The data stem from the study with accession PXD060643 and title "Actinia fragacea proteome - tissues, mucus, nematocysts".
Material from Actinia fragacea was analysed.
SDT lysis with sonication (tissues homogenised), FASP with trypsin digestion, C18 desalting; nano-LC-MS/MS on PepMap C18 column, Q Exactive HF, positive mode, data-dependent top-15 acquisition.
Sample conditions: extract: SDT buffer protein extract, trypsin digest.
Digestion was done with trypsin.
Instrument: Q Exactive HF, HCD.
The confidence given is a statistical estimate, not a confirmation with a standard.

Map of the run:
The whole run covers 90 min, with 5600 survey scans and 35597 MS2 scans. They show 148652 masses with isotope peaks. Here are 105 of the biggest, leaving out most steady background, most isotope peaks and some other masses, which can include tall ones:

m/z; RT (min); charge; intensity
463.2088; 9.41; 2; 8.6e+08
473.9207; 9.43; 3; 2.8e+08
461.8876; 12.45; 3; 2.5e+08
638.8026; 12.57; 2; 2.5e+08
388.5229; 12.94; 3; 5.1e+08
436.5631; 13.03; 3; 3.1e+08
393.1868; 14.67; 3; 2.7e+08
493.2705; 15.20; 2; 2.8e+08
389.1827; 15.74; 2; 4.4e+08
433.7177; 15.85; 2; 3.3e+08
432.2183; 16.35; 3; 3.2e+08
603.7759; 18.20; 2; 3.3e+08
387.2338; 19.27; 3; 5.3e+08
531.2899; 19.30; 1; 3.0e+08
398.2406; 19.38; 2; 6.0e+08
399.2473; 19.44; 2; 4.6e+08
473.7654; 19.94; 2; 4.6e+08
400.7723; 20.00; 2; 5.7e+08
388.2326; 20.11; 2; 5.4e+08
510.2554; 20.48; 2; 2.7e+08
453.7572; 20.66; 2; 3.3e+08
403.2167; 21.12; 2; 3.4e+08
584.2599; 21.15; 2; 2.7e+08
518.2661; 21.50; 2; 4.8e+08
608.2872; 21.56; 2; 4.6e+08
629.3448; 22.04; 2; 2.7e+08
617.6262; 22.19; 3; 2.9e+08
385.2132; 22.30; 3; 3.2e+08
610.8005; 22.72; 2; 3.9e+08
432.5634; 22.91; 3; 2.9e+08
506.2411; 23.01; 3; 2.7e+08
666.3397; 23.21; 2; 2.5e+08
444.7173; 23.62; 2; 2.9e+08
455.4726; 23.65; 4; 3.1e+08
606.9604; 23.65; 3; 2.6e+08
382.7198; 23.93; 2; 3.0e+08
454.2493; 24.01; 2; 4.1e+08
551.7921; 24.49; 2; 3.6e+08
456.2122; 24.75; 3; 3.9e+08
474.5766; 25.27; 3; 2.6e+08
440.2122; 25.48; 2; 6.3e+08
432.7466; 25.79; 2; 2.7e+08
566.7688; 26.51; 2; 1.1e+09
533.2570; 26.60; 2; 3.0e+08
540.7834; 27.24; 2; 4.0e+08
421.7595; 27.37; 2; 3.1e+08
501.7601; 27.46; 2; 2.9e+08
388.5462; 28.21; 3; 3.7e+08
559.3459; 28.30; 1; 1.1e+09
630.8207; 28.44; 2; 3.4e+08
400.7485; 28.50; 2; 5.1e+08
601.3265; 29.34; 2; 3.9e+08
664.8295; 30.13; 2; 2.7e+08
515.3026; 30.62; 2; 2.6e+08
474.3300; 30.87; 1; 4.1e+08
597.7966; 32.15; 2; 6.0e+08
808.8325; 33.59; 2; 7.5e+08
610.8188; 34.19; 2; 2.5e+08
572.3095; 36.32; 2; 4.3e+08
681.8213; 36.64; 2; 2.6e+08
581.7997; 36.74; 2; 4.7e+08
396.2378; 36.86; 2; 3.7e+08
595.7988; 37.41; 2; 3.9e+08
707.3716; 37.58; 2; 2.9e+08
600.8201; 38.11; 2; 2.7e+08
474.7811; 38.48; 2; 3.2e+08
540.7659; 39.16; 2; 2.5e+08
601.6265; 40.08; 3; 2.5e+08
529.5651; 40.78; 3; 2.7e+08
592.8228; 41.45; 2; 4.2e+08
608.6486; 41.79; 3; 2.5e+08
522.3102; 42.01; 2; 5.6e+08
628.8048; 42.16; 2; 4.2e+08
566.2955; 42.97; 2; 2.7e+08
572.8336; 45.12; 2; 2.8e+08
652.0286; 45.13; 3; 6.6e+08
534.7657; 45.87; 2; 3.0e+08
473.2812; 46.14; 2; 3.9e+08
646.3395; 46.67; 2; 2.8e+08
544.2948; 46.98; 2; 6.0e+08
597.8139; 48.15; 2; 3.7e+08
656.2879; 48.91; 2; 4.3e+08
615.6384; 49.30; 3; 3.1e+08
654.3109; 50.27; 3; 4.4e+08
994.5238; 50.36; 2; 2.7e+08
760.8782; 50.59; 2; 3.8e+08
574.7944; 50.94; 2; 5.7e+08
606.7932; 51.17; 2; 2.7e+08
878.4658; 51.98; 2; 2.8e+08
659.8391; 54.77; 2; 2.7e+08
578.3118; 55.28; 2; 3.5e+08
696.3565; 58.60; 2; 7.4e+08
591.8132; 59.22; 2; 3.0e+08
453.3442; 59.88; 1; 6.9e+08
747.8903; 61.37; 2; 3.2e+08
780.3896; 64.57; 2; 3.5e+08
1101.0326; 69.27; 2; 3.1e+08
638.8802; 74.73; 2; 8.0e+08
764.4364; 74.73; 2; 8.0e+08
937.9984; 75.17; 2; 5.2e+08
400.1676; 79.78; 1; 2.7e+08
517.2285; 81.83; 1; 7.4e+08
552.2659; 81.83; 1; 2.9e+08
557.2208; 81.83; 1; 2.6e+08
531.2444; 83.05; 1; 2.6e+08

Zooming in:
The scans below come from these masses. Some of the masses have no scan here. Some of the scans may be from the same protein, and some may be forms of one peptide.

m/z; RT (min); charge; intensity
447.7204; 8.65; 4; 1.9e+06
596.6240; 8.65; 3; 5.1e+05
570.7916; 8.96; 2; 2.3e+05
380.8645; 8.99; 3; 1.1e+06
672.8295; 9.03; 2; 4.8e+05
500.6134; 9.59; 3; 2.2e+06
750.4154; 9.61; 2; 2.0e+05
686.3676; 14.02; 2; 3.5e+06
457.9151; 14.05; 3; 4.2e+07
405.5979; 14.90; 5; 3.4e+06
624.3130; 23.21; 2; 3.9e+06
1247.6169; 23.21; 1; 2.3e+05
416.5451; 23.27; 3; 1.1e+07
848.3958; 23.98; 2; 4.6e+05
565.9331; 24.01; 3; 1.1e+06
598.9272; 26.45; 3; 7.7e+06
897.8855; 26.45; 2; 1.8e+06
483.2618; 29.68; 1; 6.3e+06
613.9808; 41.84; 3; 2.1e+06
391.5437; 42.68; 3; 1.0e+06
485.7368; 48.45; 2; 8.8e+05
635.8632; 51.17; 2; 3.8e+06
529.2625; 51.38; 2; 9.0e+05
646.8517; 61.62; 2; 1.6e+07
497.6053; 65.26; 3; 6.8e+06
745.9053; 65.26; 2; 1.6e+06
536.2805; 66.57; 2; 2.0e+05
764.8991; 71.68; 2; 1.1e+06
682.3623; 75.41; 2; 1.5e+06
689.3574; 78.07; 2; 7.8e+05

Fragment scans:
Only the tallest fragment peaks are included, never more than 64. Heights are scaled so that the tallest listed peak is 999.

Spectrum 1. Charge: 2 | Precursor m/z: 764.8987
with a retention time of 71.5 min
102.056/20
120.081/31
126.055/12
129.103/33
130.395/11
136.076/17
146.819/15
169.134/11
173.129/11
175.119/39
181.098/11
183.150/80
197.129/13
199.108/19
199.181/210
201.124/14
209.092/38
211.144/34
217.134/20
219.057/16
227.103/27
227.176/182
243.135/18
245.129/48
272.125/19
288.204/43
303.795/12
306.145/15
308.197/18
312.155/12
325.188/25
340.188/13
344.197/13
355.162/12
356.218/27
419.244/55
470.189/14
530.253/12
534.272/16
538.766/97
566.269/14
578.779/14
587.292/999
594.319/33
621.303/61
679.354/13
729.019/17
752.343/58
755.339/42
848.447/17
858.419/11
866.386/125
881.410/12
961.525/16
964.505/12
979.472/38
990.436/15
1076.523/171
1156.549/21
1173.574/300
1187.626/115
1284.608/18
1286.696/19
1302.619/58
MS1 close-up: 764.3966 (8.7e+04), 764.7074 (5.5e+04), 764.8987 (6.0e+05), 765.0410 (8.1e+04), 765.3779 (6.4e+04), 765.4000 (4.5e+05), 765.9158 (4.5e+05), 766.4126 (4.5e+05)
Top hit: LLEPPINM[Oxidation]ADMLR
Assignment confidence: strong, 90%
Close rivals: LLEPPINMADM[Oxidation]LR, very weak, 5%
These differ only in where the modification sits.
From: vesicle-fusing ATPase (LOC116298552, A0A6P8I6G7, Actinia tenebrosa)
What each peak is (first sequence): {"imm(E)": 102.056, "y1": 175.119, "internal-PI-CO": 183.150, "internal-EP-CO": 199.108, "a2": 199.181, "internal-EP-H2O": 209.092, "internal-PI": 211.144, "internal-EP": 227.103, "b2": 227.176, "internal-LE": 243.135, "y2": 288.204, "internal-PPI": 308.197, "internal-PIN": 325.188, "internal-LEP": 340.188, "b3": 356.218, "y3": 419.244, "y9-NH3²⁺": 530.253, "y4": 534.272, "y9²⁺": 538.766, "y10-NH3²⁺": 578.779, "y10²⁺": 587.292, "y6": 752.343, "y7": 866.386, "y8": 979.472, "y9": 1076.523, "y10-NH3": 1156.549, "y10": 1173.574, "y11-H2O": 1284.608, "y11": 1302.619}

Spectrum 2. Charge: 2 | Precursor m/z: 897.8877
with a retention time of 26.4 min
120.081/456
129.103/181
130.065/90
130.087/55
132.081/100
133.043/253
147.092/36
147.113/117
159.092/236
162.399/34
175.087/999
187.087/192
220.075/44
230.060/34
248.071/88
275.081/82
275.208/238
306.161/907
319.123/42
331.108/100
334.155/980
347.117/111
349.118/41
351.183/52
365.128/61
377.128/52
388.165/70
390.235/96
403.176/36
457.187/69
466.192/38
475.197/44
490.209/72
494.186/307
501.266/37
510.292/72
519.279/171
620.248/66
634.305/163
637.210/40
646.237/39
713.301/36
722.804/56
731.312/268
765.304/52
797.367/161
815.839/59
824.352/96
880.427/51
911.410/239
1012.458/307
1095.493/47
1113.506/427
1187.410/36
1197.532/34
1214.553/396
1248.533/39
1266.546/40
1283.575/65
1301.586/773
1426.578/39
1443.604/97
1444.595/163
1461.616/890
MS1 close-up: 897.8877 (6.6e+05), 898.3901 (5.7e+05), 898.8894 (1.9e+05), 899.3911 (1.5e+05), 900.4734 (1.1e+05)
Top hit: FWC[Carbamidomethyl]STTTNYDEDKK
Assignment confidence: very strong, 99%
Close rivals: none
From: Epididymal sperm-binding protein 1-like (LOC116287957, A0A6P8HCV8, Actinia tenebrosa)
What each peak is: {"imm(F)": 120.081, "y1-H2O": 129.103, "y1-NH3": 130.087, "imm(C(cam))": 133.043, "y1": 147.113, "imm(W)": 159.092, "internal-C[Carbamidomethyl]S-CO": 220.075, "internal-C[Carbamidomethyl]S-H2O": 230.060, "internal-C[Carbamidomethyl]S": 248.071, "y2": 275.208, "a2": 306.161, "internal-WC[Carbamidomethyl]-CO": 319.123, "internal-C[Carbamidomethyl]ST-H2O": 331.108, "b2": 334.155, "internal-WC[Carbamidomethyl]": 347.117, "internal-C[Carbamidomethyl]ST": 349.118, "y3": 390.235, "a3": 466.192, "b3": 494.186, "y4-H2O": 501.266, "y4": 519.279, "y5": 634.305, "y12-NH3²⁺": 722.804, "y12²⁺": 731.312, "b6-H2O": 765.304, "y6": 797.367, "y13²⁺": 824.352, "y7": 911.410, "y8": 1012.458, "y9-H2O": 1095.493, "y9": 1113.506, "y10-NH3": 1197.532, "y10": 1214.553, "y11-H2O": 1283.575, "y11": 1301.586, "y12-H2O": 1443.604, "y12-NH3": 1444.595, "y12": 1461.616}

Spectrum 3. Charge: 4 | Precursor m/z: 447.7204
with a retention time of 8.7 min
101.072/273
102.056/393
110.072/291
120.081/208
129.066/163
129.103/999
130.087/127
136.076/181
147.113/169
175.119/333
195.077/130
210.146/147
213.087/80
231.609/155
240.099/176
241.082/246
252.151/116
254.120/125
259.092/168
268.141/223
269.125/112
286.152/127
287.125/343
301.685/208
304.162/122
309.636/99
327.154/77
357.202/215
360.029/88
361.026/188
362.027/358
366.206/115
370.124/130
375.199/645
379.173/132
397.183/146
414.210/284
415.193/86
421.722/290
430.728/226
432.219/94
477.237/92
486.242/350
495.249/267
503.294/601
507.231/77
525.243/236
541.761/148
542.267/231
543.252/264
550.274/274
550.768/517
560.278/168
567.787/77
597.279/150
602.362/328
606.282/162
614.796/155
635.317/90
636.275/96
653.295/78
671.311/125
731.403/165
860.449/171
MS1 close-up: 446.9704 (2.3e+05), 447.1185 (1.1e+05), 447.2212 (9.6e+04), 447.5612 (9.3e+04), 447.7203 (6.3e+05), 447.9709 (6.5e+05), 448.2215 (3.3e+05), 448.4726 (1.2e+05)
Top hit: EREQQQEEEVKAER
Assignment confidence: very strong, 99%
Close rivals: none
From: Zinc finger CCCH domain-containing protein 13-like isoform X3 (LOC116309075, A0A6P8JD34, Actinia tenebrosa)
What each peak is: {"imm(Q)": 101.072, "a1": 102.056, "y1": 175.119, "internal-EE-H2O": 241.082, "y4²⁺": 252.151, "internal-EE": 259.092, "b2-H2O": 268.141, "b2-NH3": 269.125, "b2": 286.152, "y5²⁺": 301.685, "y2": 304.162, "b5-H2O²⁺": 327.154, "y6-H2O²⁺": 357.202, "y6²⁺": 366.206, "y3": 375.199, "b3-H2O": 397.183, "internal-REQ": 414.210, "b3": 415.193, "y7-H2O²⁺": 421.722, "y7²⁺": 430.728, "y8-H2O²⁺": 486.242, "y8²⁺": 495.249, "y4": 503.294, "b4-H2O": 525.243, "internal-REQQ": 542.267, "b4": 543.252, "y9-H2O²⁺": 550.274, "y9-NH3²⁺": 550.768, "y5": 602.362, "y10-NH3²⁺": 614.796, "b5-H2O": 653.295, "b5": 671.311, "y6": 731.403, "y7": 860.449}

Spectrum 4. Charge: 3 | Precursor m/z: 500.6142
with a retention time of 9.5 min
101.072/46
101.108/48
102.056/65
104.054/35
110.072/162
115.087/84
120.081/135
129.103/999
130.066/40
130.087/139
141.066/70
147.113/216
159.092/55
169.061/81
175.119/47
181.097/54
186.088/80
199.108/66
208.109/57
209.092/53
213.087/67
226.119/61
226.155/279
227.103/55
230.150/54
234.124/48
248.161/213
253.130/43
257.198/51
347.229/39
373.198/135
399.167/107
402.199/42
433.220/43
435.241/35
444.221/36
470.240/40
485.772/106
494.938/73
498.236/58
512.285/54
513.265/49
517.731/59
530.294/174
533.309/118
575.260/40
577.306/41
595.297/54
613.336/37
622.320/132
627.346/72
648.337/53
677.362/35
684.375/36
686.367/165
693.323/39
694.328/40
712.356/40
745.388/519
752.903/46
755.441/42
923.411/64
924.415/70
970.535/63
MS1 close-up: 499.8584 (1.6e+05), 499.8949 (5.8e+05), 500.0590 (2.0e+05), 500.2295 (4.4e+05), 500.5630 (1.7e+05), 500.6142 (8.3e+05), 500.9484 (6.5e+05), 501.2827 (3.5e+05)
Top hit: KKGSEPKPDWVTK
Assignment confidence: very strong, 99%
Close rivals: none
From: Zinc finger CCCH domain-containing protein 13-like isoform X3 (LOC116309075, A0A6P8JD34, Actinia tenebrosa)
What each peak is: {"a1": 101.108, "imm(E)": 102.056, "b2²⁺": 129.103, "y1-NH3": 130.087, "y1": 147.113, "imm(W)": 159.092, "internal-EP-CO": 199.108, "internal-EP-H2O": 209.092, "internal-PD": 213.087, "internal-PK": 226.155, "internal-EP": 227.103, "y2-H2O": 230.150, "y2": 248.161, "b2": 257.198, "y3": 347.229, "y6²⁺": 373.198, "internal-PDW": 399.167, "internal-KGSE": 402.199, "y8²⁺": 485.772, "precursor-NH3³⁺": 494.938, "internal-PDWV": 498.236, "b5-H2O": 512.285, "b5-NH3": 513.265, "b5": 530.294, "y4": 533.309, "b10²⁺": 577.306, "y11²⁺": 622.320, "b6": 627.346, "y5": 648.337, "b12²⁺": 677.362, "y12²⁺": 686.367, "y6": 745.388, "b7": 755.441, "y8": 970.535}

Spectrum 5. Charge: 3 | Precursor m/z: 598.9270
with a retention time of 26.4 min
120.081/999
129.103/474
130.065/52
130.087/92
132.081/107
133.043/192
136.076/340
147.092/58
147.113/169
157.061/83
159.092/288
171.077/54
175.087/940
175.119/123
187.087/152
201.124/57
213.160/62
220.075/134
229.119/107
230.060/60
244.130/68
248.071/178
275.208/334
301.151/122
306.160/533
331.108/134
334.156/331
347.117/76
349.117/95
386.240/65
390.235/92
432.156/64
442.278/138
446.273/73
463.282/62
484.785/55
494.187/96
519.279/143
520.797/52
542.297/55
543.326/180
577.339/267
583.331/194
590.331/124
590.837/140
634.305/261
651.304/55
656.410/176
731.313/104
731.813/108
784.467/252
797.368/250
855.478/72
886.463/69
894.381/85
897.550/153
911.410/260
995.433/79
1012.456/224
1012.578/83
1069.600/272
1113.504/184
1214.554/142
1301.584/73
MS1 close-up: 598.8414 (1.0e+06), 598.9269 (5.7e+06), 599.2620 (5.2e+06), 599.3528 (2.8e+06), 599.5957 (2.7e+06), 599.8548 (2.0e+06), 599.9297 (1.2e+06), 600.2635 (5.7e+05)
The same neutral mass as scan 2, at another charge and at about the same time. Shared peaks include that scan's y5, y6, y7, y8, y9, y10, y11 and y12²⁺.
Top hit: FWC[Carbamidomethyl]STTTNYDEDKK
Assignment confidence: very strong, 99%
Close rivals: none
From: Epididymal sperm-binding protein 1-like (LOC116287957, A0A6P8HCV8, Actinia tenebrosa)
What each peak is: {"imm(F)": 120.081, "y1-H2O": 129.103, "y1-NH3": 130.087, "imm(C(cam))": 133.043, "imm(Y)": 136.076, "y1": 147.113, "imm(W)": 159.092, "internal-C[Carbamidomethyl]S-CO": 220.075, "internal-C[Carbamidomethyl]S-H2O": 230.060, "internal-DK": 244.130, "internal-C[Carbamidomethyl]S": 248.071, "y2": 275.208, "a2": 306.160, "internal-C[Carbamidomethyl]ST-H2O": 331.108, "b2": 334.156, "internal-WC[Carbamidomethyl]": 347.117, "internal-C[Carbamidomethyl]ST": 349.117, "y3": 390.235, "b3": 494.187, "y4": 519.279, "y5": 634.305, "y12²⁺": 731.313, "y12²⁺ isotope": 731.813, "y6": 797.368, "y7-NH3": 894.381, "y7": 911.410, "y8-NH3": 995.433, "y8": 1012.456, "y9": 1113.504, "y10": 1214.554, "y11": 1301.584}

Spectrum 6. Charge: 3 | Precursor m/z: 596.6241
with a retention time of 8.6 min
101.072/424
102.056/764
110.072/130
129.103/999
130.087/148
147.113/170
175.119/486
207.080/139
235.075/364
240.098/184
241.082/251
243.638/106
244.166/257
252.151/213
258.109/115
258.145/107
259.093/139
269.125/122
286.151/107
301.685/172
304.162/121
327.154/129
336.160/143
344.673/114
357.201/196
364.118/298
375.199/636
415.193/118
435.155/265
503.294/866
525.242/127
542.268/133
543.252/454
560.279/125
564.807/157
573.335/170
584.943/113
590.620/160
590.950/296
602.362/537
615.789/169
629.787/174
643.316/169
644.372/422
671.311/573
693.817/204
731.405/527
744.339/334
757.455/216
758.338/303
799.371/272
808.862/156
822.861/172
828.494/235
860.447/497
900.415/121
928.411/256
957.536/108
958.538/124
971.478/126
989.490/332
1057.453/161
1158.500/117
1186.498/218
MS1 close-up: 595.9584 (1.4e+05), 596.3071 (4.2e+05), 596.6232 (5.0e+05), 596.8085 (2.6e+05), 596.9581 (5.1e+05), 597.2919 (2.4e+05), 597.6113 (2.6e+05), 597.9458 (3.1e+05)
The same neutral mass as scan 3, at another charge and at about the same time. Recurring here: scan 3's y2, y3, y4, y4²⁺, y5, y5²⁺, y6 and y7.
Top hit: EREQQQEEEVKAER
Assignment confidence: very strong, 99%
Close rivals: none
From: Zinc finger CCCH domain-containing protein 13-like isoform X3 (LOC116309075, A0A6P8JD34, Actinia tenebrosa)
What each peak is: {"imm(Q)": 101.072, "a1": 102.056, "y1": 175.119, "internal-EQ-H2O": 240.098, "internal-EE-H2O": 241.082, "y4-NH3²⁺": 243.638, "y4²⁺": 252.151, "internal-EQ": 258.109, "internal-EE": 259.093, "b2-NH3": 269.125, "b2": 286.151, "y5²⁺": 301.685, "y2": 304.162, "b5-H2O²⁺": 327.154, "b5²⁺": 336.160, "y6-H2O²⁺": 357.201, "y3": 375.199, "b3": 415.193, "y4": 503.294, "b4-H2O": 525.242, "internal-REQQ": 542.268, "b4": 543.252, "precursor-H2O³⁺": 590.620, "precursor-NH3³⁺": 590.950, "y5": 602.362, "a5": 643.316, "b5": 671.311, "y6": 731.405, "b6": 799.371, "y7": 860.447, "a7": 900.415, "b7": 928.411, "y8-H2O": 971.478, "y8": 989.490, "b8": 1057.453, "a9": 1158.500, "b9": 1186.498}

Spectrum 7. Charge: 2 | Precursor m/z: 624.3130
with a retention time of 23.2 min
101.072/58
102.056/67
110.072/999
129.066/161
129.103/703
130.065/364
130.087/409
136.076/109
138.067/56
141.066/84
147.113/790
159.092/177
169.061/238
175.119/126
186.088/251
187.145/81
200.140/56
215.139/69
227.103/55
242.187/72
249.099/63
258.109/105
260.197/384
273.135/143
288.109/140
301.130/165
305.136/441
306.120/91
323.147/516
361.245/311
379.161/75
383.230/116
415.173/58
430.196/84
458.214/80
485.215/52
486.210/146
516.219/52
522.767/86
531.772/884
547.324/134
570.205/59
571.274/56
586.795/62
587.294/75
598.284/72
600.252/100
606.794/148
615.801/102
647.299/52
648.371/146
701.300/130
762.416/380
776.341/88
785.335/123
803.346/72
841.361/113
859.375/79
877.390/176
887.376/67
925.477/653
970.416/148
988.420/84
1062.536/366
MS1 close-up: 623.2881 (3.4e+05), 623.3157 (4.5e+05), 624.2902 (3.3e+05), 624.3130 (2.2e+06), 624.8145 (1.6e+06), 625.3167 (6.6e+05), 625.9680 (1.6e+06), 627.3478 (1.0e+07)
Top hit: GQHYNTWTLK
Assignment confidence: very strong, 99%
Close rivals: none
From: Epididymal sperm-binding protein 1-like (LOC116287957, A0A6P8HCV8, Actinia tenebrosa)
What each peak is: {"imm(Q)": 101.072, "imm(H)": 110.072, "y1-H2O": 129.103, "y1-NH3": 130.087, "imm(Y)": 136.076, "y1": 147.113, "imm(W)": 159.092, "b2-NH3": 169.061, "b2": 186.088, "internal-TL-CO": 187.145, "internal-TL": 215.139, "y2-H2O": 242.187, "y2": 260.197, "internal-HY-CO": 273.135, "internal-HY": 301.130, "b3-H2O": 305.136, "b3-NH3": 306.120, "b3": 323.147, "y3": 361.245, "internal-YNT": 379.161, "internal-HYN": 415.173, "a4": 458.214, "b4": 486.210, "internal-HYNT": 516.219, "y8-H2O²⁺": 522.767, "y8²⁺": 531.772, "y4": 547.324, "y9-H2O²⁺": 586.795, "y9-NH3²⁺": 587.294, "b5": 600.252, "precursor-NH3²⁺": 615.801, "y5": 648.371, "b6": 701.300, "y6": 762.416, "b7": 887.376, "y7": 925.477, "b8-H2O": 970.416, "b8": 988.420, "y8": 1062.536}

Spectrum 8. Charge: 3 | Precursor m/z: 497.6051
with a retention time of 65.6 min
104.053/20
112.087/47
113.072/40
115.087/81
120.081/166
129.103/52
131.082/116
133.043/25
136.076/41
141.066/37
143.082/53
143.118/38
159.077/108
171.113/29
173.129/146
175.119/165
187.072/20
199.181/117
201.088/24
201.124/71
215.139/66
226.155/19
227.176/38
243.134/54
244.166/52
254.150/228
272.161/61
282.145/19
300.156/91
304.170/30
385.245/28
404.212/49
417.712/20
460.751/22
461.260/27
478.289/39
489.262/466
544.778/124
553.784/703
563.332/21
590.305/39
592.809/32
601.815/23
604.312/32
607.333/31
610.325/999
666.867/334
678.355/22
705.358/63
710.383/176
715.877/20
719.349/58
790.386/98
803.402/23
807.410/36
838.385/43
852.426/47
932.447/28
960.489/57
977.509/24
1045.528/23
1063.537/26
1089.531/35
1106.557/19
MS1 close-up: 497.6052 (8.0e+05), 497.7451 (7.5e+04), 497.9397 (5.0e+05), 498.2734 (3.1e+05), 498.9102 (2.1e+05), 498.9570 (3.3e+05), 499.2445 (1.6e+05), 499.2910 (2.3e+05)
Top hit: ASILEGLAEEFRR
Assignment confidence: very strong, 99%
Close rivals: none
From: Zinc finger CCCH domain-containing protein 13-like isoform X3 (LOC116309075, A0A6P8JD34, Actinia tenebrosa)
What each peak is: {"imm(R-NH3)": 112.087, "imm(F)": 120.081, "a2": 131.082, "b2-H2O": 141.066, "internal-GL-CO": 143.118, "b2": 159.077, "internal-GL": 171.113, "internal-SI-CO": 173.129, "y1": 175.119, "internal-EG": 187.072, "internal-IL-CO": 199.181, "internal-AE": 201.088, "internal-SI": 201.124, "internal-LE-CO": 215.139, "internal-IL": 227.176, "internal-LE": 243.134, "a3": 244.166, "b3-H2O": 254.150, "b3": 272.161, "internal-LEG-H2O": 282.145, "internal-LEG": 300.156, "y4²⁺": 304.170, "b4": 385.245, "y6²⁺": 404.212, "y7²⁺": 460.751, "y3-NH3": 461.260, "y3": 478.289, "y8²⁺": 489.262, "y9-H2O²⁺": 544.778, "y9²⁺": 553.784, "y4-NH3": 590.305, "y10-NH3²⁺": 601.815, "y4": 607.333, "y10²⁺": 610.325, "y11²⁺": 666.867, "y12²⁺": 710.383, "y5-NH3": 719.349, "y6-NH3": 790.386, "y6": 807.410, "y8-NH3": 960.489, "y8": 977.509, "y9-NH3": 1089.531, "y9": 1106.557}

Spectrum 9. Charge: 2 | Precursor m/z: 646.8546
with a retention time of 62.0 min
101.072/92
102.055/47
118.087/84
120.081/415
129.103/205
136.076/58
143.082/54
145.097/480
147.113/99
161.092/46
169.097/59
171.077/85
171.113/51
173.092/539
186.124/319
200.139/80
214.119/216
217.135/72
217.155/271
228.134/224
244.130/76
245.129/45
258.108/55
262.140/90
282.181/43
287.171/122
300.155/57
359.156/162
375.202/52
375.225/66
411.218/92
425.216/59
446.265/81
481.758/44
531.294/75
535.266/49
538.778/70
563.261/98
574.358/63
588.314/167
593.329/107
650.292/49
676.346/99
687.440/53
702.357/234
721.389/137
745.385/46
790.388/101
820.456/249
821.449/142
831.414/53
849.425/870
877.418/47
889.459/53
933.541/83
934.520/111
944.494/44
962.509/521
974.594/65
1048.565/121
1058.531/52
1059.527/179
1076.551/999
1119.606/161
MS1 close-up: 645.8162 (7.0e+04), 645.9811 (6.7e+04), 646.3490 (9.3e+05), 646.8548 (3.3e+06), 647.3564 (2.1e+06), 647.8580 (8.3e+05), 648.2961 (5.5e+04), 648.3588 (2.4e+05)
Top hit: KASPFGGGFINVV
Assignment confidence: very strong, 99%
Close rivals: none
From: Zinc finger CCCH domain-containing protein 13-like isoform X3 (LOC116309075, A0A6P8JD34, Actinia tenebrosa)
What each peak is: {"y1": 118.087, "imm(F)": 120.081, "internal-NV-CO": 186.124, "b2": 200.139, "internal-NV": 214.119, "internal-PF-CO": 217.135, "y2": 217.155, "internal-IN": 228.134, "internal-PF": 245.129, "b3": 287.171, "internal-FIN": 375.202, "b9²⁺": 425.216, "b10²⁺": 481.758, "b5": 531.294, "b11²⁺": 538.778, "internal-PFGGGF": 563.261, "b6": 588.314, "b8": 702.357, "y8-NH3": 745.385, "b9-H2O": 831.414, "b9": 849.425, "a10": 934.520, "b10-H2O": 944.494, "b10": 962.509, "b11-H2O": 1058.531, "b11-NH3": 1059.527, "b11": 1076.551}

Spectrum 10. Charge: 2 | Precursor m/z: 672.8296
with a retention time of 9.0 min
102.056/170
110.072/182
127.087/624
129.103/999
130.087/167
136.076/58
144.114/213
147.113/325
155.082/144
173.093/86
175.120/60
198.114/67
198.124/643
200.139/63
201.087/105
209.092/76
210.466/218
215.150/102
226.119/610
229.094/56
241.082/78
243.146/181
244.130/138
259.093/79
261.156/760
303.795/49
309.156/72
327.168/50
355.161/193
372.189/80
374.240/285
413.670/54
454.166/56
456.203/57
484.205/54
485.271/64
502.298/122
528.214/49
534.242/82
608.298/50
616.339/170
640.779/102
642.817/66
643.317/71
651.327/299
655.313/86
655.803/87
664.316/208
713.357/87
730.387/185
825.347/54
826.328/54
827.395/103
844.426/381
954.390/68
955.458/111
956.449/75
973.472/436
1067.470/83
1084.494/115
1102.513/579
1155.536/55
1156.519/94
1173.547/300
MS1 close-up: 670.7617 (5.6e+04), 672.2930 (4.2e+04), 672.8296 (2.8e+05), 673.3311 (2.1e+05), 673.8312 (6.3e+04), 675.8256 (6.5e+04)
Top hit: [Carbamyl]-KAEENNNQLNK
Assignment confidence: strong, 90%
Close rivals: none
From: Zinc finger CCCH domain-containing protein 13-like isoform X3 (LOC116309075, A0A6P8JD34, Actinia tenebrosa)
What each peak is: {"imm(E)": 102.056, "y1-H2O": 129.103, "y1-NH3": 130.087, "a1": 144.114, "y1": 147.113, "internal-AE-CO": 173.093, "internal-AE": 201.087, "a2": 215.150, "b2-NH3": 226.119, "internal-NN": 229.094, "internal-EE-H2O": 241.082, "b2": 243.146, "y2-NH3": 244.130, "internal-EE": 259.093, "y2": 261.156, "b3-NH3": 355.161, "b3": 372.189, "y3": 374.240, "b7-NH3²⁺": 413.670, "b4-NH3": 484.205, "y4-NH3": 485.271, "y4": 502.298, "b9-NH3²⁺": 534.242, "y5": 616.339, "precursor-NH3²⁺": 664.316, "y6-NH3": 713.357, "y6": 730.387, "b7-H2O": 825.347, "b7-NH3": 826.328, "y7-NH3": 827.395, "y7": 844.426, "b8-NH3": 954.390, "y8-H2O": 955.458, "y8-NH3": 956.449, "y8": 973.472, "b9-NH3": 1067.470, "b9": 1084.494, "y9": 1102.513, "y10-H2O": 1155.536, "y10-NH3": 1156.519, "y10": 1173.547}

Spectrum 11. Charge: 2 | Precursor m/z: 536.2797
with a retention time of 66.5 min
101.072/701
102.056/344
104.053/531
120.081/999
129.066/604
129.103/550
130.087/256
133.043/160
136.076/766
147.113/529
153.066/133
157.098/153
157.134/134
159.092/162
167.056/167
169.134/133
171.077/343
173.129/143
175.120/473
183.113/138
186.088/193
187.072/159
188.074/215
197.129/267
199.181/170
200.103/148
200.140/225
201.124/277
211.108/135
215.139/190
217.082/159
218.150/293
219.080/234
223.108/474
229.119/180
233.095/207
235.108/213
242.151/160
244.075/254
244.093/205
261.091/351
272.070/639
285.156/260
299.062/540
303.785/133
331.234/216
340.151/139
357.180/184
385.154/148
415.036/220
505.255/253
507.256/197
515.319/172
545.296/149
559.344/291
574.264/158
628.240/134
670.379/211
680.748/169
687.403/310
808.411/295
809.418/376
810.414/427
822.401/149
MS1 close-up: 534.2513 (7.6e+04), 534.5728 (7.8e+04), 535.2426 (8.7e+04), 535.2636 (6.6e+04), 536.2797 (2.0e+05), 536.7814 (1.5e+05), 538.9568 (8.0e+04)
Top hit: [Gln->pyro-Glu]-QC[Carbamidomethyl]LQDLLAK
Assignment confidence: very strong, 99%
Close rivals: none
From: Tripartite motif-containing protein 45-like isoform X1 (LOC116291253, A0A6P8HNR2, Actinia tenebrosa)
What each peak is: {"imm(Q)": 101.072, "y1-H2O": 129.103, "y1-NH3": 130.087, "imm(C(cam))": 133.043, "y1": 147.113, "y2-H2O": 200.140, "y2-NH3": 201.124, "y2": 218.150, "a2": 244.075, "b2": 272.070, "y3": 331.234, "b3": 385.154, "y5": 559.344, "b5": 628.240, "y6-NH3": 670.379, "y6": 687.403}

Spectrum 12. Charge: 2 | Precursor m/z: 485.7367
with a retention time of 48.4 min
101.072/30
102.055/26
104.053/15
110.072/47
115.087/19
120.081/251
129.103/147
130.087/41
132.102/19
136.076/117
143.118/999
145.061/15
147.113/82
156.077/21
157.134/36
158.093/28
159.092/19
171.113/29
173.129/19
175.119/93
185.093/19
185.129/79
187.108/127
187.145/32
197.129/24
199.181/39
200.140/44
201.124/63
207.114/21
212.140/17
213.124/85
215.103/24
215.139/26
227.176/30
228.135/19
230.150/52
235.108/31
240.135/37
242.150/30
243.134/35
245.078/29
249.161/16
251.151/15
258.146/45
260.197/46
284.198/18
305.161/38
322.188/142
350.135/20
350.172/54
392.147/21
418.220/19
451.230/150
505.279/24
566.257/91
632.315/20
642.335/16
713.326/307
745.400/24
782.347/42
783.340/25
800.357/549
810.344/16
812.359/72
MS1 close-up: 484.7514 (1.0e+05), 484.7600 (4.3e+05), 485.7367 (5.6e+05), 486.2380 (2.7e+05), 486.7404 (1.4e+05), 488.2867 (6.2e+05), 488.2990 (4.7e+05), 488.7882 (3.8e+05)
Top hit: no confident match

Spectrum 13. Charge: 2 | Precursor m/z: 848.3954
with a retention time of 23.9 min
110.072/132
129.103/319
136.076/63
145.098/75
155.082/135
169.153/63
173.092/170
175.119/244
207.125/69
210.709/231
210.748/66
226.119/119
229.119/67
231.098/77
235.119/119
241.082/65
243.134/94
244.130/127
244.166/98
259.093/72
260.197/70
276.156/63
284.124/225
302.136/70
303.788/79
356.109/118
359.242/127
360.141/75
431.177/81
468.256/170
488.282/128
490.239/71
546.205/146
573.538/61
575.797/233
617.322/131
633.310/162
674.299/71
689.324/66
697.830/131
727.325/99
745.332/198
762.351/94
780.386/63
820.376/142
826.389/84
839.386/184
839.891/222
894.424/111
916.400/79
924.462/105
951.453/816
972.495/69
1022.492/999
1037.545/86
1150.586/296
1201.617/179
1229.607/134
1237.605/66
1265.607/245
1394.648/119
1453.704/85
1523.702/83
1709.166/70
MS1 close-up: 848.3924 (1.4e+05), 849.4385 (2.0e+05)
Top hit: ATEEDKAGNYEEALR
Assignment confidence: very strong, 99%
Close rivals: none
From: vesicle-fusing ATPase (LOC116298552, A0A6P8I6G7, Actinia tenebrosa)
What each peak is: {"imm(Y)": 136.076, "a2": 145.098, "b2-H2O": 155.082, "b2": 173.092, "y1": 175.119, "internal-TE": 231.098, "internal-EE-H2O": 241.082, "internal-DK": 244.130, "internal-EE": 259.093, "b3-H2O": 284.124, "b3": 302.136, "y3": 359.242, "internal-TEE": 360.141, "b4": 431.177, "y4": 488.282, "b5": 546.205, "y10²⁺": 575.797, "y5": 617.322, "y11²⁺": 633.310, "b6": 674.299, "y12-NH3²⁺": 689.324, "y12²⁺": 697.830, "b7-H2O": 727.325, "b7": 745.332, "y13²⁺": 762.351, "y6": 780.386, "precursor-H2O²⁺": 839.386, "precursor-NH3²⁺": 839.891, "y7": 894.424, "b9": 916.400, "y8": 951.453, "y9": 1022.492, "y10": 1150.586, "y11": 1265.607, "y12": 1394.648, "y13": 1523.702}

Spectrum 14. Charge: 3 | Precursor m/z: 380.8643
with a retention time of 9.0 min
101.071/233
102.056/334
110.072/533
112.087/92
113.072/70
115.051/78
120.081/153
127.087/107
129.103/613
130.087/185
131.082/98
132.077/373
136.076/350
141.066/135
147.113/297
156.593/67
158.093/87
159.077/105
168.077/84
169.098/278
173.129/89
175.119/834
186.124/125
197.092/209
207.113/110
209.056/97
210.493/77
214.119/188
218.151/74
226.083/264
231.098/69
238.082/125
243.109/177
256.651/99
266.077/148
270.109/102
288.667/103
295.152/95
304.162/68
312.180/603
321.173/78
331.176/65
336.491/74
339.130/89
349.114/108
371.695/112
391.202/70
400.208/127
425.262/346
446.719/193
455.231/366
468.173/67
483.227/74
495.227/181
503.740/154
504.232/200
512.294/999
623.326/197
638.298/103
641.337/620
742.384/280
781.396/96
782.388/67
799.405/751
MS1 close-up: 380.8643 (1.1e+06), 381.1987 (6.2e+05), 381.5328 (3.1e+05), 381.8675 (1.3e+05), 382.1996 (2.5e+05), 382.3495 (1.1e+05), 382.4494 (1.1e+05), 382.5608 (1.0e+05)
Top hit: VNQGTESLHR
Assignment confidence: very strong, 99%
Close rivals: none
From: Vesicle transport through interaction with t-SNAREs homolog 1B-like (LOC116302722, A0A6P8IM80, Actinia tenebrosa)
What each peak is: {"imm(Q)": 101.071, "imm(E)": 102.056, "imm(H)": 110.072, "imm(R-NH3)": 112.087, "internal-GT-CO": 131.082, "internal-GT-H2O": 141.066, "y2²⁺": 156.593, "y1-NH3": 158.093, "internal-GT": 159.077, "y1": 175.119, "a2": 186.124, "b2-NH3": 197.092, "b2": 214.119, "internal-TE": 231.098, "internal-NQ": 243.109, "y4²⁺": 256.651, "y2-NH3": 295.152, "y2": 312.180, "y5²⁺": 321.173, "y6²⁺": 371.695, "y7-H2O²⁺": 391.202, "y7²⁺": 400.208, "y3": 425.262, "y8-H2O²⁺": 455.231, "y4": 512.294, "y5-H2O": 623.326, "y5": 641.337, "y6": 742.384, "y7-H2O": 781.396, "y7": 799.405}

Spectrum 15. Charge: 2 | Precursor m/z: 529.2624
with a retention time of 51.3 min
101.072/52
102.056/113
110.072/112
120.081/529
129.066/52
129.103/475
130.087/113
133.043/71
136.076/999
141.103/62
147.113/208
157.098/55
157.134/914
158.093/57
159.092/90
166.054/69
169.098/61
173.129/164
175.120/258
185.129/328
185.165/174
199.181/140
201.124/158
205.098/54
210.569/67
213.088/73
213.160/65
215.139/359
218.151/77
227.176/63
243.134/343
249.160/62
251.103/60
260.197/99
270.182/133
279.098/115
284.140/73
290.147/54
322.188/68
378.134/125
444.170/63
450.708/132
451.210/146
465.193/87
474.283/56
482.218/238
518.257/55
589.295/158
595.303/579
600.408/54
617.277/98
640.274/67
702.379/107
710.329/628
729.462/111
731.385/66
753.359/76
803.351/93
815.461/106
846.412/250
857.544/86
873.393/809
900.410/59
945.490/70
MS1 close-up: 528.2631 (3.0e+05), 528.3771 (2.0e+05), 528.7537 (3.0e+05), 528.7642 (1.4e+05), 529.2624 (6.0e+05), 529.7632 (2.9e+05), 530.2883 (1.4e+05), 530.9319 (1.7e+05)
Top hit: unknown

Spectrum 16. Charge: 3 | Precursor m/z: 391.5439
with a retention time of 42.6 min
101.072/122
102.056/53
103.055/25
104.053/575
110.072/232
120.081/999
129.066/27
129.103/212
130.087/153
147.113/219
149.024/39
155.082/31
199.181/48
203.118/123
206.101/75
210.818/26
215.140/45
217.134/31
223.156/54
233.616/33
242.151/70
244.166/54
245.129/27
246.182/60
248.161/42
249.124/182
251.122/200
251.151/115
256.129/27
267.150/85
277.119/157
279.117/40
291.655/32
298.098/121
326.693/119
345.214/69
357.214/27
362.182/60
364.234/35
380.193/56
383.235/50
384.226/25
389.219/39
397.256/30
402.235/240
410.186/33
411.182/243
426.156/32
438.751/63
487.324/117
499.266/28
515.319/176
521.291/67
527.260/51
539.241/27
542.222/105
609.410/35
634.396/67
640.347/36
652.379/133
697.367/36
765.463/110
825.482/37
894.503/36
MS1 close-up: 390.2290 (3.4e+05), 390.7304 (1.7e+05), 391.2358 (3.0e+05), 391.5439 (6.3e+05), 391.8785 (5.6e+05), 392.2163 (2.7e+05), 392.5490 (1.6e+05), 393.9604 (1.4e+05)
Top hit: MFELHLGPTK
Assignment confidence: very strong, 99%
Close rivals: none
From: vesicle-fusing ATPase (LOC116298552, A0A6P8I6G7, Actinia tenebrosa)
What each peak is: {"imm(E)": 102.056, "imm(M)": 104.053, "imm(H)": 110.072, "imm(F)": 120.081, "y1-H2O": 129.103, "y1-NH3": 130.087, "y1": 147.113, "internal-GP": 155.082, "internal-LH-CO": 223.156, "y2": 248.161, "internal-FE-CO": 249.124, "a2": 251.122, "internal-LH": 251.151, "internal-GPT": 256.129, "internal-FE": 277.119, "b2": 279.117, "y6²⁺": 326.693, "y3": 345.214, "internal-ELH-H2O": 362.182, "internal-LHL": 364.234, "internal-ELH": 380.193, "y7²⁺": 383.235, "y4-H2O": 384.226, "y4": 402.235, "y8-H2O²⁺": 438.751, "y5": 515.319, "y9²⁺": 521.291, "internal-FELH": 527.260, "y6": 652.379, "y7": 765.463, "y8": 894.503}

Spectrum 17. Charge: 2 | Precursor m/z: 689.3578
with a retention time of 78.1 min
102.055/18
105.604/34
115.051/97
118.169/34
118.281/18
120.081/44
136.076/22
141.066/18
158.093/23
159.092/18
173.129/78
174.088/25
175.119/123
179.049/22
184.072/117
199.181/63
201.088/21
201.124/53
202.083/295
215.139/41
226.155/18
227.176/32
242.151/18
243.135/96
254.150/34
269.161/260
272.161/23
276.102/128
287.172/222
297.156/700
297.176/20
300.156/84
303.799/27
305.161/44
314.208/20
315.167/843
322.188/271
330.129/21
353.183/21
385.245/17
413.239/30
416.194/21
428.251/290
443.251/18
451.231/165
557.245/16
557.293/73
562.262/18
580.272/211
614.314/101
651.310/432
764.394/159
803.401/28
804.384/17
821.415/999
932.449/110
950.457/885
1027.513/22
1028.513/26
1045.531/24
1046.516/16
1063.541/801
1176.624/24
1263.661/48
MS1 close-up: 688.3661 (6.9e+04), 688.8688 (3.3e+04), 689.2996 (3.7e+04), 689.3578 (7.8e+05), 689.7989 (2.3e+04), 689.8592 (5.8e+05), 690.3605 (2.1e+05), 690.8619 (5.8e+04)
Top hit: [Carbamyl]-ASILEGLAEEFR
Assignment confidence: strong, 90%
Close rivals: none
From: Zinc finger CCCH domain-containing protein 13-like isoform X3 (LOC116309075, A0A6P8JD34, Actinia tenebrosa)
What each peak is: {"imm(E)": 102.055, "b1": 115.051, "imm(F)": 120.081, "y1-NH3": 158.093, "internal-SI-CO": 173.129, "a2": 174.088, "y1": 175.119, "b2-H2O": 184.072, "internal-IL-CO": 199.181, "internal-AE": 201.088, "internal-SI": 201.124, "b2": 202.083, "internal-LE-CO": 215.139, "internal-IL": 227.176, "internal-GLA": 242.151, "internal-LE": 243.135, "a3": 287.172, "b3-H2O": 297.156, "internal-LEG": 300.156, "y2-NH3": 305.161, "internal-SIL": 314.208, "b3": 315.167, "y2": 322.188, "internal-AEE": 330.129, "internal-ILEG": 413.239, "b4": 428.251, "internal-SILE": 443.251, "y3": 451.231, "b5": 557.293, "y4-H2O": 562.262, "y4": 580.272, "b6": 614.314, "y5": 651.310, "y6": 764.394, "y7-H2O": 803.401, "y7-NH3": 804.384, "y7": 821.415, "y8-H2O": 932.449, "y8": 950.457, "y9-H2O": 1045.531, "y9-NH3": 1046.516, "y9": 1063.541, "y10": 1176.624, "y11": 1263.661}

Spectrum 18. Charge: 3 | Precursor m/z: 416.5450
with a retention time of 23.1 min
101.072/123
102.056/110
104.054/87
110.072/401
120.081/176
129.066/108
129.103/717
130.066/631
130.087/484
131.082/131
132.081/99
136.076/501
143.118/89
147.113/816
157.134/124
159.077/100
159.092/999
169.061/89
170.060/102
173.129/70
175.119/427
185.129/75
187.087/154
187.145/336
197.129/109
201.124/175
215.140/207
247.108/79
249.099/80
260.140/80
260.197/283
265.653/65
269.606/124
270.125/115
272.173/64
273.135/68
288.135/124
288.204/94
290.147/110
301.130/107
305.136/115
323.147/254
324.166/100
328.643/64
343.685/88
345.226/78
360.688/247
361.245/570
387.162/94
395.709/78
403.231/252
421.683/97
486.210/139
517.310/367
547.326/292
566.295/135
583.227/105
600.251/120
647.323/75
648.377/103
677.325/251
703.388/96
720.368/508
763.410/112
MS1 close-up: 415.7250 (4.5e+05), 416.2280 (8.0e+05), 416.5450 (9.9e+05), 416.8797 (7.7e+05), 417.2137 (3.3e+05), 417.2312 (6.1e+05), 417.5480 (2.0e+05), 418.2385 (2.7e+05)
The same neutral mass as scan 7, in a different charge state and at about the same time. The peaks in common include that scan's b3, b4, b5, y1, y2, y3, y4 and y5.
Top hit: GQHYNTWTLK
Assignment confidence: very strong, 99%
Close rivals: none
From: Epididymal sperm-binding protein 1-like (LOC116287957, A0A6P8HCV8, Actinia tenebrosa)
What each peak is: {"imm(Q)": 101.072, "imm(H)": 110.072, "y1-H2O": 129.103, "y1-NH3": 130.087, "imm(Y)": 136.076, "y1": 147.113, "imm(W)": 159.092, "b2-NH3": 169.061, "internal-TL-CO": 187.145, "internal-TL-H2O": 197.129, "internal-TL": 215.140, "internal-TW-CO": 260.140, "y2": 260.197, "y4-NH3²⁺": 265.653, "internal-TW-H2O": 270.125, "internal-HY-CO": 273.135, "internal-TW": 288.135, "internal-HY": 301.130, "b3-H2O": 305.136, "b3": 323.147, "y3": 361.245, "b4": 486.210, "y4": 547.326, "b5-NH3": 583.227, "b5": 600.251, "y5": 648.377}

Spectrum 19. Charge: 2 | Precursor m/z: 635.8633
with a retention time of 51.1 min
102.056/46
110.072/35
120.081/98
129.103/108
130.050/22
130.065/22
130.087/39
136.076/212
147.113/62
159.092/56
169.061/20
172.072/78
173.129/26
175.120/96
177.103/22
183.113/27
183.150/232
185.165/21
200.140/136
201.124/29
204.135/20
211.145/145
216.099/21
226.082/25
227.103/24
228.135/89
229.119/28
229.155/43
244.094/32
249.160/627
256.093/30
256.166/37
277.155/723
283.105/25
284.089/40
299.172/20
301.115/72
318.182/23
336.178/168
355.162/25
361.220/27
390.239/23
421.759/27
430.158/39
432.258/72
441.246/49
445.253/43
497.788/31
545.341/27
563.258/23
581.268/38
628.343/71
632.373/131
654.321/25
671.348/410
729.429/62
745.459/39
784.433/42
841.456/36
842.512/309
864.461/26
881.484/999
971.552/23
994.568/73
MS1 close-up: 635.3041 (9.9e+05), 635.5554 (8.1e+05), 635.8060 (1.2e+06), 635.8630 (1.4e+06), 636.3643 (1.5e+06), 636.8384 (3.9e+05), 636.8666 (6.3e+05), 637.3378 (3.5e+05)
Top hit: IYIPLPEQAAR
Assignment confidence: very strong, 99%
Close rivals: none
From: vesicle-fusing ATPase (LOC116298552, A0A6P8I6G7, Actinia tenebrosa)
What each peak is: {"imm(E)": 102.056, "imm(Y)": 136.076, "y1": 175.120, "internal-IP-CO": 183.150, "internal-IP": 211.145, "internal-PE": 227.103, "a2": 249.160, "b2": 277.155, "y6²⁺": 336.178, "internal-PEQ": 355.162, "b3": 390.239, "y8²⁺": 441.246, "y4": 445.253, "y9²⁺": 497.788, "y6-NH3": 654.321, "y6": 671.348, "y7": 784.433, "y8-NH3": 864.461, "y8": 881.484, "y9": 994.568}

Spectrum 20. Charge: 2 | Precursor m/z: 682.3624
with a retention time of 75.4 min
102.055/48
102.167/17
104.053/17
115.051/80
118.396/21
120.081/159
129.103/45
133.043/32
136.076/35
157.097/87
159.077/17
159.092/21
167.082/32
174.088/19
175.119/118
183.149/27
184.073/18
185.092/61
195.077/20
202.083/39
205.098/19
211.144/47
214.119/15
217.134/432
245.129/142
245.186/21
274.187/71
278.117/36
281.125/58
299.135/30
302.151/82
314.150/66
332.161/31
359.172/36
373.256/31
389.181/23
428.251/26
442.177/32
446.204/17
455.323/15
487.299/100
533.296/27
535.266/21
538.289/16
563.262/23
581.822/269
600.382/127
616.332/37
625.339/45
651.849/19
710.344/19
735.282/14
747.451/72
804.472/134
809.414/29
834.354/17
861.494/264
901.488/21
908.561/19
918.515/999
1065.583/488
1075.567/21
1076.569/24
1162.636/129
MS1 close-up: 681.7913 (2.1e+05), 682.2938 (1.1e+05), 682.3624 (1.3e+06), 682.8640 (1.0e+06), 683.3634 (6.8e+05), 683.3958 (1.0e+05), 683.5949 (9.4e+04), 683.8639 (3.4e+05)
Top hit: [Carbamyl]-ASPFGGGFINVVR
Assignment confidence: strong, 85%
Close rivals: something unlisted, very weak, 15%
From: Zinc finger CCCH domain-containing protein 13-like isoform X3 (LOC116309075, A0A6P8JD34, Actinia tenebrosa)
What each peak is: {"b1": 115.051, "imm(F)": 120.081, "internal-SP-CO": 157.097, "internal-SP-H2O": 167.082, "a2": 174.088, "y1": 175.119, "b2-H2O": 184.073, "internal-SP": 185.092, "b2": 202.083, "internal-FG": 205.098, "internal-NV": 214.119, "internal-PF-CO": 217.134, "internal-PF": 245.129, "y2": 274.187, "b3-H2O": 281.125, "b3": 299.135, "internal-PFG": 302.151, "internal-SPF-H2O": 314.150, "internal-SPF": 332.161, "internal-PFGG": 359.172, "y3": 373.256, "internal-SPFG": 389.181, "b4": 446.204, "y4": 487.299, "y10²⁺": 533.296, "internal-PFGGGF": 563.262, "y11²⁺": 581.822, "y5": 600.382, "y12-H2O²⁺": 616.332, "y12²⁺": 625.339, "y6": 747.451, "y7": 804.472, "y8": 861.494, "y9-NH3": 901.488, "y9": 918.515, "y10": 1065.583, "y11": 1162.636}

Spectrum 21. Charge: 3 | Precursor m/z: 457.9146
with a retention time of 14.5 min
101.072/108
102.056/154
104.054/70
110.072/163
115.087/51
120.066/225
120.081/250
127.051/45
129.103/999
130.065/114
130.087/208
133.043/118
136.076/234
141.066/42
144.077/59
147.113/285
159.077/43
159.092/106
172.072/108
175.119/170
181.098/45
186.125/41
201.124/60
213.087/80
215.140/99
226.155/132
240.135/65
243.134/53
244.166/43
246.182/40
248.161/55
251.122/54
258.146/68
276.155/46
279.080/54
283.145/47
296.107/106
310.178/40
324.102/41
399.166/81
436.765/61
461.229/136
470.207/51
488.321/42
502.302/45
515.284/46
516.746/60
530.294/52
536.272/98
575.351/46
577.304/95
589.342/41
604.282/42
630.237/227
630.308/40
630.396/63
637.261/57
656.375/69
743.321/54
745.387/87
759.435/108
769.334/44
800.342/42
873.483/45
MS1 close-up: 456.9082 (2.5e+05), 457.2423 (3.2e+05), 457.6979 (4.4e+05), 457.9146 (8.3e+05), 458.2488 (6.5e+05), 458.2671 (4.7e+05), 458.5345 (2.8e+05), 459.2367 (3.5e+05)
Relative to scan 4, this peptide measures about 128.10 Da lighter. Shared peaks include that scan's y1, y2 and y6.
Top hit: KGSEPKPDWVTK
Assignment confidence: strong, 90%
Close rivals: none
From: Zinc finger CCCH domain-containing protein 13-like isoform X3 (LOC116309075, A0A6P8JD34, Actinia tenebrosa)
What each peak is: {"imm(E)": 102.056, "y1-H2O": 129.103, "y1-NH3": 130.087, "y1": 147.113, "imm(W)": 159.092, "b2": 186.125, "y2": 248.161, "y6": 745.387, "y7": 873.483}

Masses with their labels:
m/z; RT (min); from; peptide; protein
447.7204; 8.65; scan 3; EREQQQEEEVKAER; Zinc finger CCCH domain-containing protein 13-like isoform X3 (A0A6P8JD34)
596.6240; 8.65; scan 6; EREQQQEEEVKAER; Zinc finger CCCH domain-containing protein 13-like isoform X3 (A0A6P8JD34)
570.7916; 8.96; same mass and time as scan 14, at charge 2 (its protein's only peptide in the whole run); VNQGTESLHR; Vesicle transport through interaction with t-SNAREs homolog 1B-like (A0A6P8IM80) (rests on one peptide)
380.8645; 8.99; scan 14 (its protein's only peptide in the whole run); VNQGTESLHR; Vesicle transport through interaction with t-SNAREs homolog 1B-like (A0A6P8IM80) (rests on one peptide)
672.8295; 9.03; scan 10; [Carbamyl]-KAEENNNQLNK; Zinc finger CCCH domain-containing protein 13-like isoform X3 (A0A6P8JD34)
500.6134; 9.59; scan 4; KKGSEPKPDWVTK; Zinc finger CCCH domain-containing protein 13-like isoform X3 (A0A6P8JD34)
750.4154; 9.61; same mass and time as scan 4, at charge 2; KKGSEPKPDWVTK; Zinc finger CCCH domain-containing protein 13-like isoform X3 (A0A6P8JD34)
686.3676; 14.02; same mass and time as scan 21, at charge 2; KGSEPKPDWVTK; Zinc finger CCCH domain-containing protein 13-like isoform X3 (A0A6P8JD34)
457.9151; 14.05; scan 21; KGSEPKPDWVTK; Zinc finger CCCH domain-containing protein 13-like isoform X3 (A0A6P8JD34)
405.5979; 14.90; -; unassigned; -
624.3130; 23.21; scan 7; GQHYNTWTLK; Epididymal sperm-binding protein 1-like (A0A6P8HCV8)
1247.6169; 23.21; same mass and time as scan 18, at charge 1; GQHYNTWTLK; Epididymal sperm-binding protein 1-like (A0A6P8HCV8)
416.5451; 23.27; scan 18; GQHYNTWTLK; Epididymal sperm-binding protein 1-like (A0A6P8HCV8)
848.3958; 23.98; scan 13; ATEEDKAGNYEEALR; vesicle-fusing ATPase (A0A6P8I6G7)
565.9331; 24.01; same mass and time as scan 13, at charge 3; ATEEDKAGNYEEALR; vesicle-fusing ATPase (A0A6P8I6G7)
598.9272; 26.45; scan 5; FWC[Carbamidomethyl]STTTNYDEDKK; Epididymal sperm-binding protein 1-like (A0A6P8HCV8)
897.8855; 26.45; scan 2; FWC[Carbamidomethyl]STTTNYDEDKK; Epididymal sperm-binding protein 1-like (A0A6P8HCV8)
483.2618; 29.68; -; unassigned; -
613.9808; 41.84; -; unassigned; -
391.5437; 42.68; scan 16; MFELHLGPTK; vesicle-fusing ATPase (A0A6P8I6G7)
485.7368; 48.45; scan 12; unassigned; -
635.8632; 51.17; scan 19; IYIPLPEQAAR; vesicle-fusing ATPase (A0A6P8I6G7)
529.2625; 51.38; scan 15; unassigned; -
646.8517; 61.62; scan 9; KASPFGGGFINVV; Zinc finger CCCH domain-containing protein 13-like isoform X3 (A0A6P8JD34)
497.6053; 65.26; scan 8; ASILEGLAEEFRR; Zinc finger CCCH domain-containing protein 13-like isoform X3 (A0A6P8JD34)
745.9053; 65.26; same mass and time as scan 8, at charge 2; ASILEGLAEEFRR; Zinc finger CCCH domain-containing protein 13-like isoform X3 (A0A6P8JD34)
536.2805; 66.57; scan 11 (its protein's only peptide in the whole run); [Gln->pyro-Glu]-QC[Carbamidomethyl]LQDLLAK; Tripartite motif-containing protein 45-like isoform X1 (A0A6P8HNR2) (rests on one peptide)
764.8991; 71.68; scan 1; LLEPPINM[Oxidation]ADMLR (site uncertain); vesicle-fusing ATPase (A0A6P8I6G7)
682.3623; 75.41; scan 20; [Carbamyl]-ASPFGGGFINVVR; Zinc finger CCCH domain-containing protein 13-like isoform X3 (A0A6P8JD34)
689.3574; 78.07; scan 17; [Carbamyl]-ASILEGLAEEFR; Zinc finger CCCH domain-containing protein 13-like isoform X3 (A0A6P8JD34)

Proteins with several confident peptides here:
- Scans 1, 13, 16 and 19: 4 peptides of vesicle-fusing ATPase (LOC116298552, A0A6P8I6G7, Actinia tenebrosa). These scans cover residues 16-30, 293-303, 306-315 and 401-413 of its 441 residues.
- Scans 2, 5, 7 and 18: 2 peptides of Epididymal sperm-binding protein 1-like (LOC116287957, A0A6P8HCV8, Actinia tenebrosa). These scans cover residues 204-213 and 218-231 of its 294 residues.
- Scans 3, 4, 6, 8, 9, 10, 17, 20 and 21: 8 peptides of Zinc finger CCCH domain-containing protein 13-like isoform X3 (LOC116309075, A0A6P8JD34, Actinia tenebrosa). These scans cover residues 69-82, 174-186, 221-231, 283-296 and 314-326 of its 414 residues.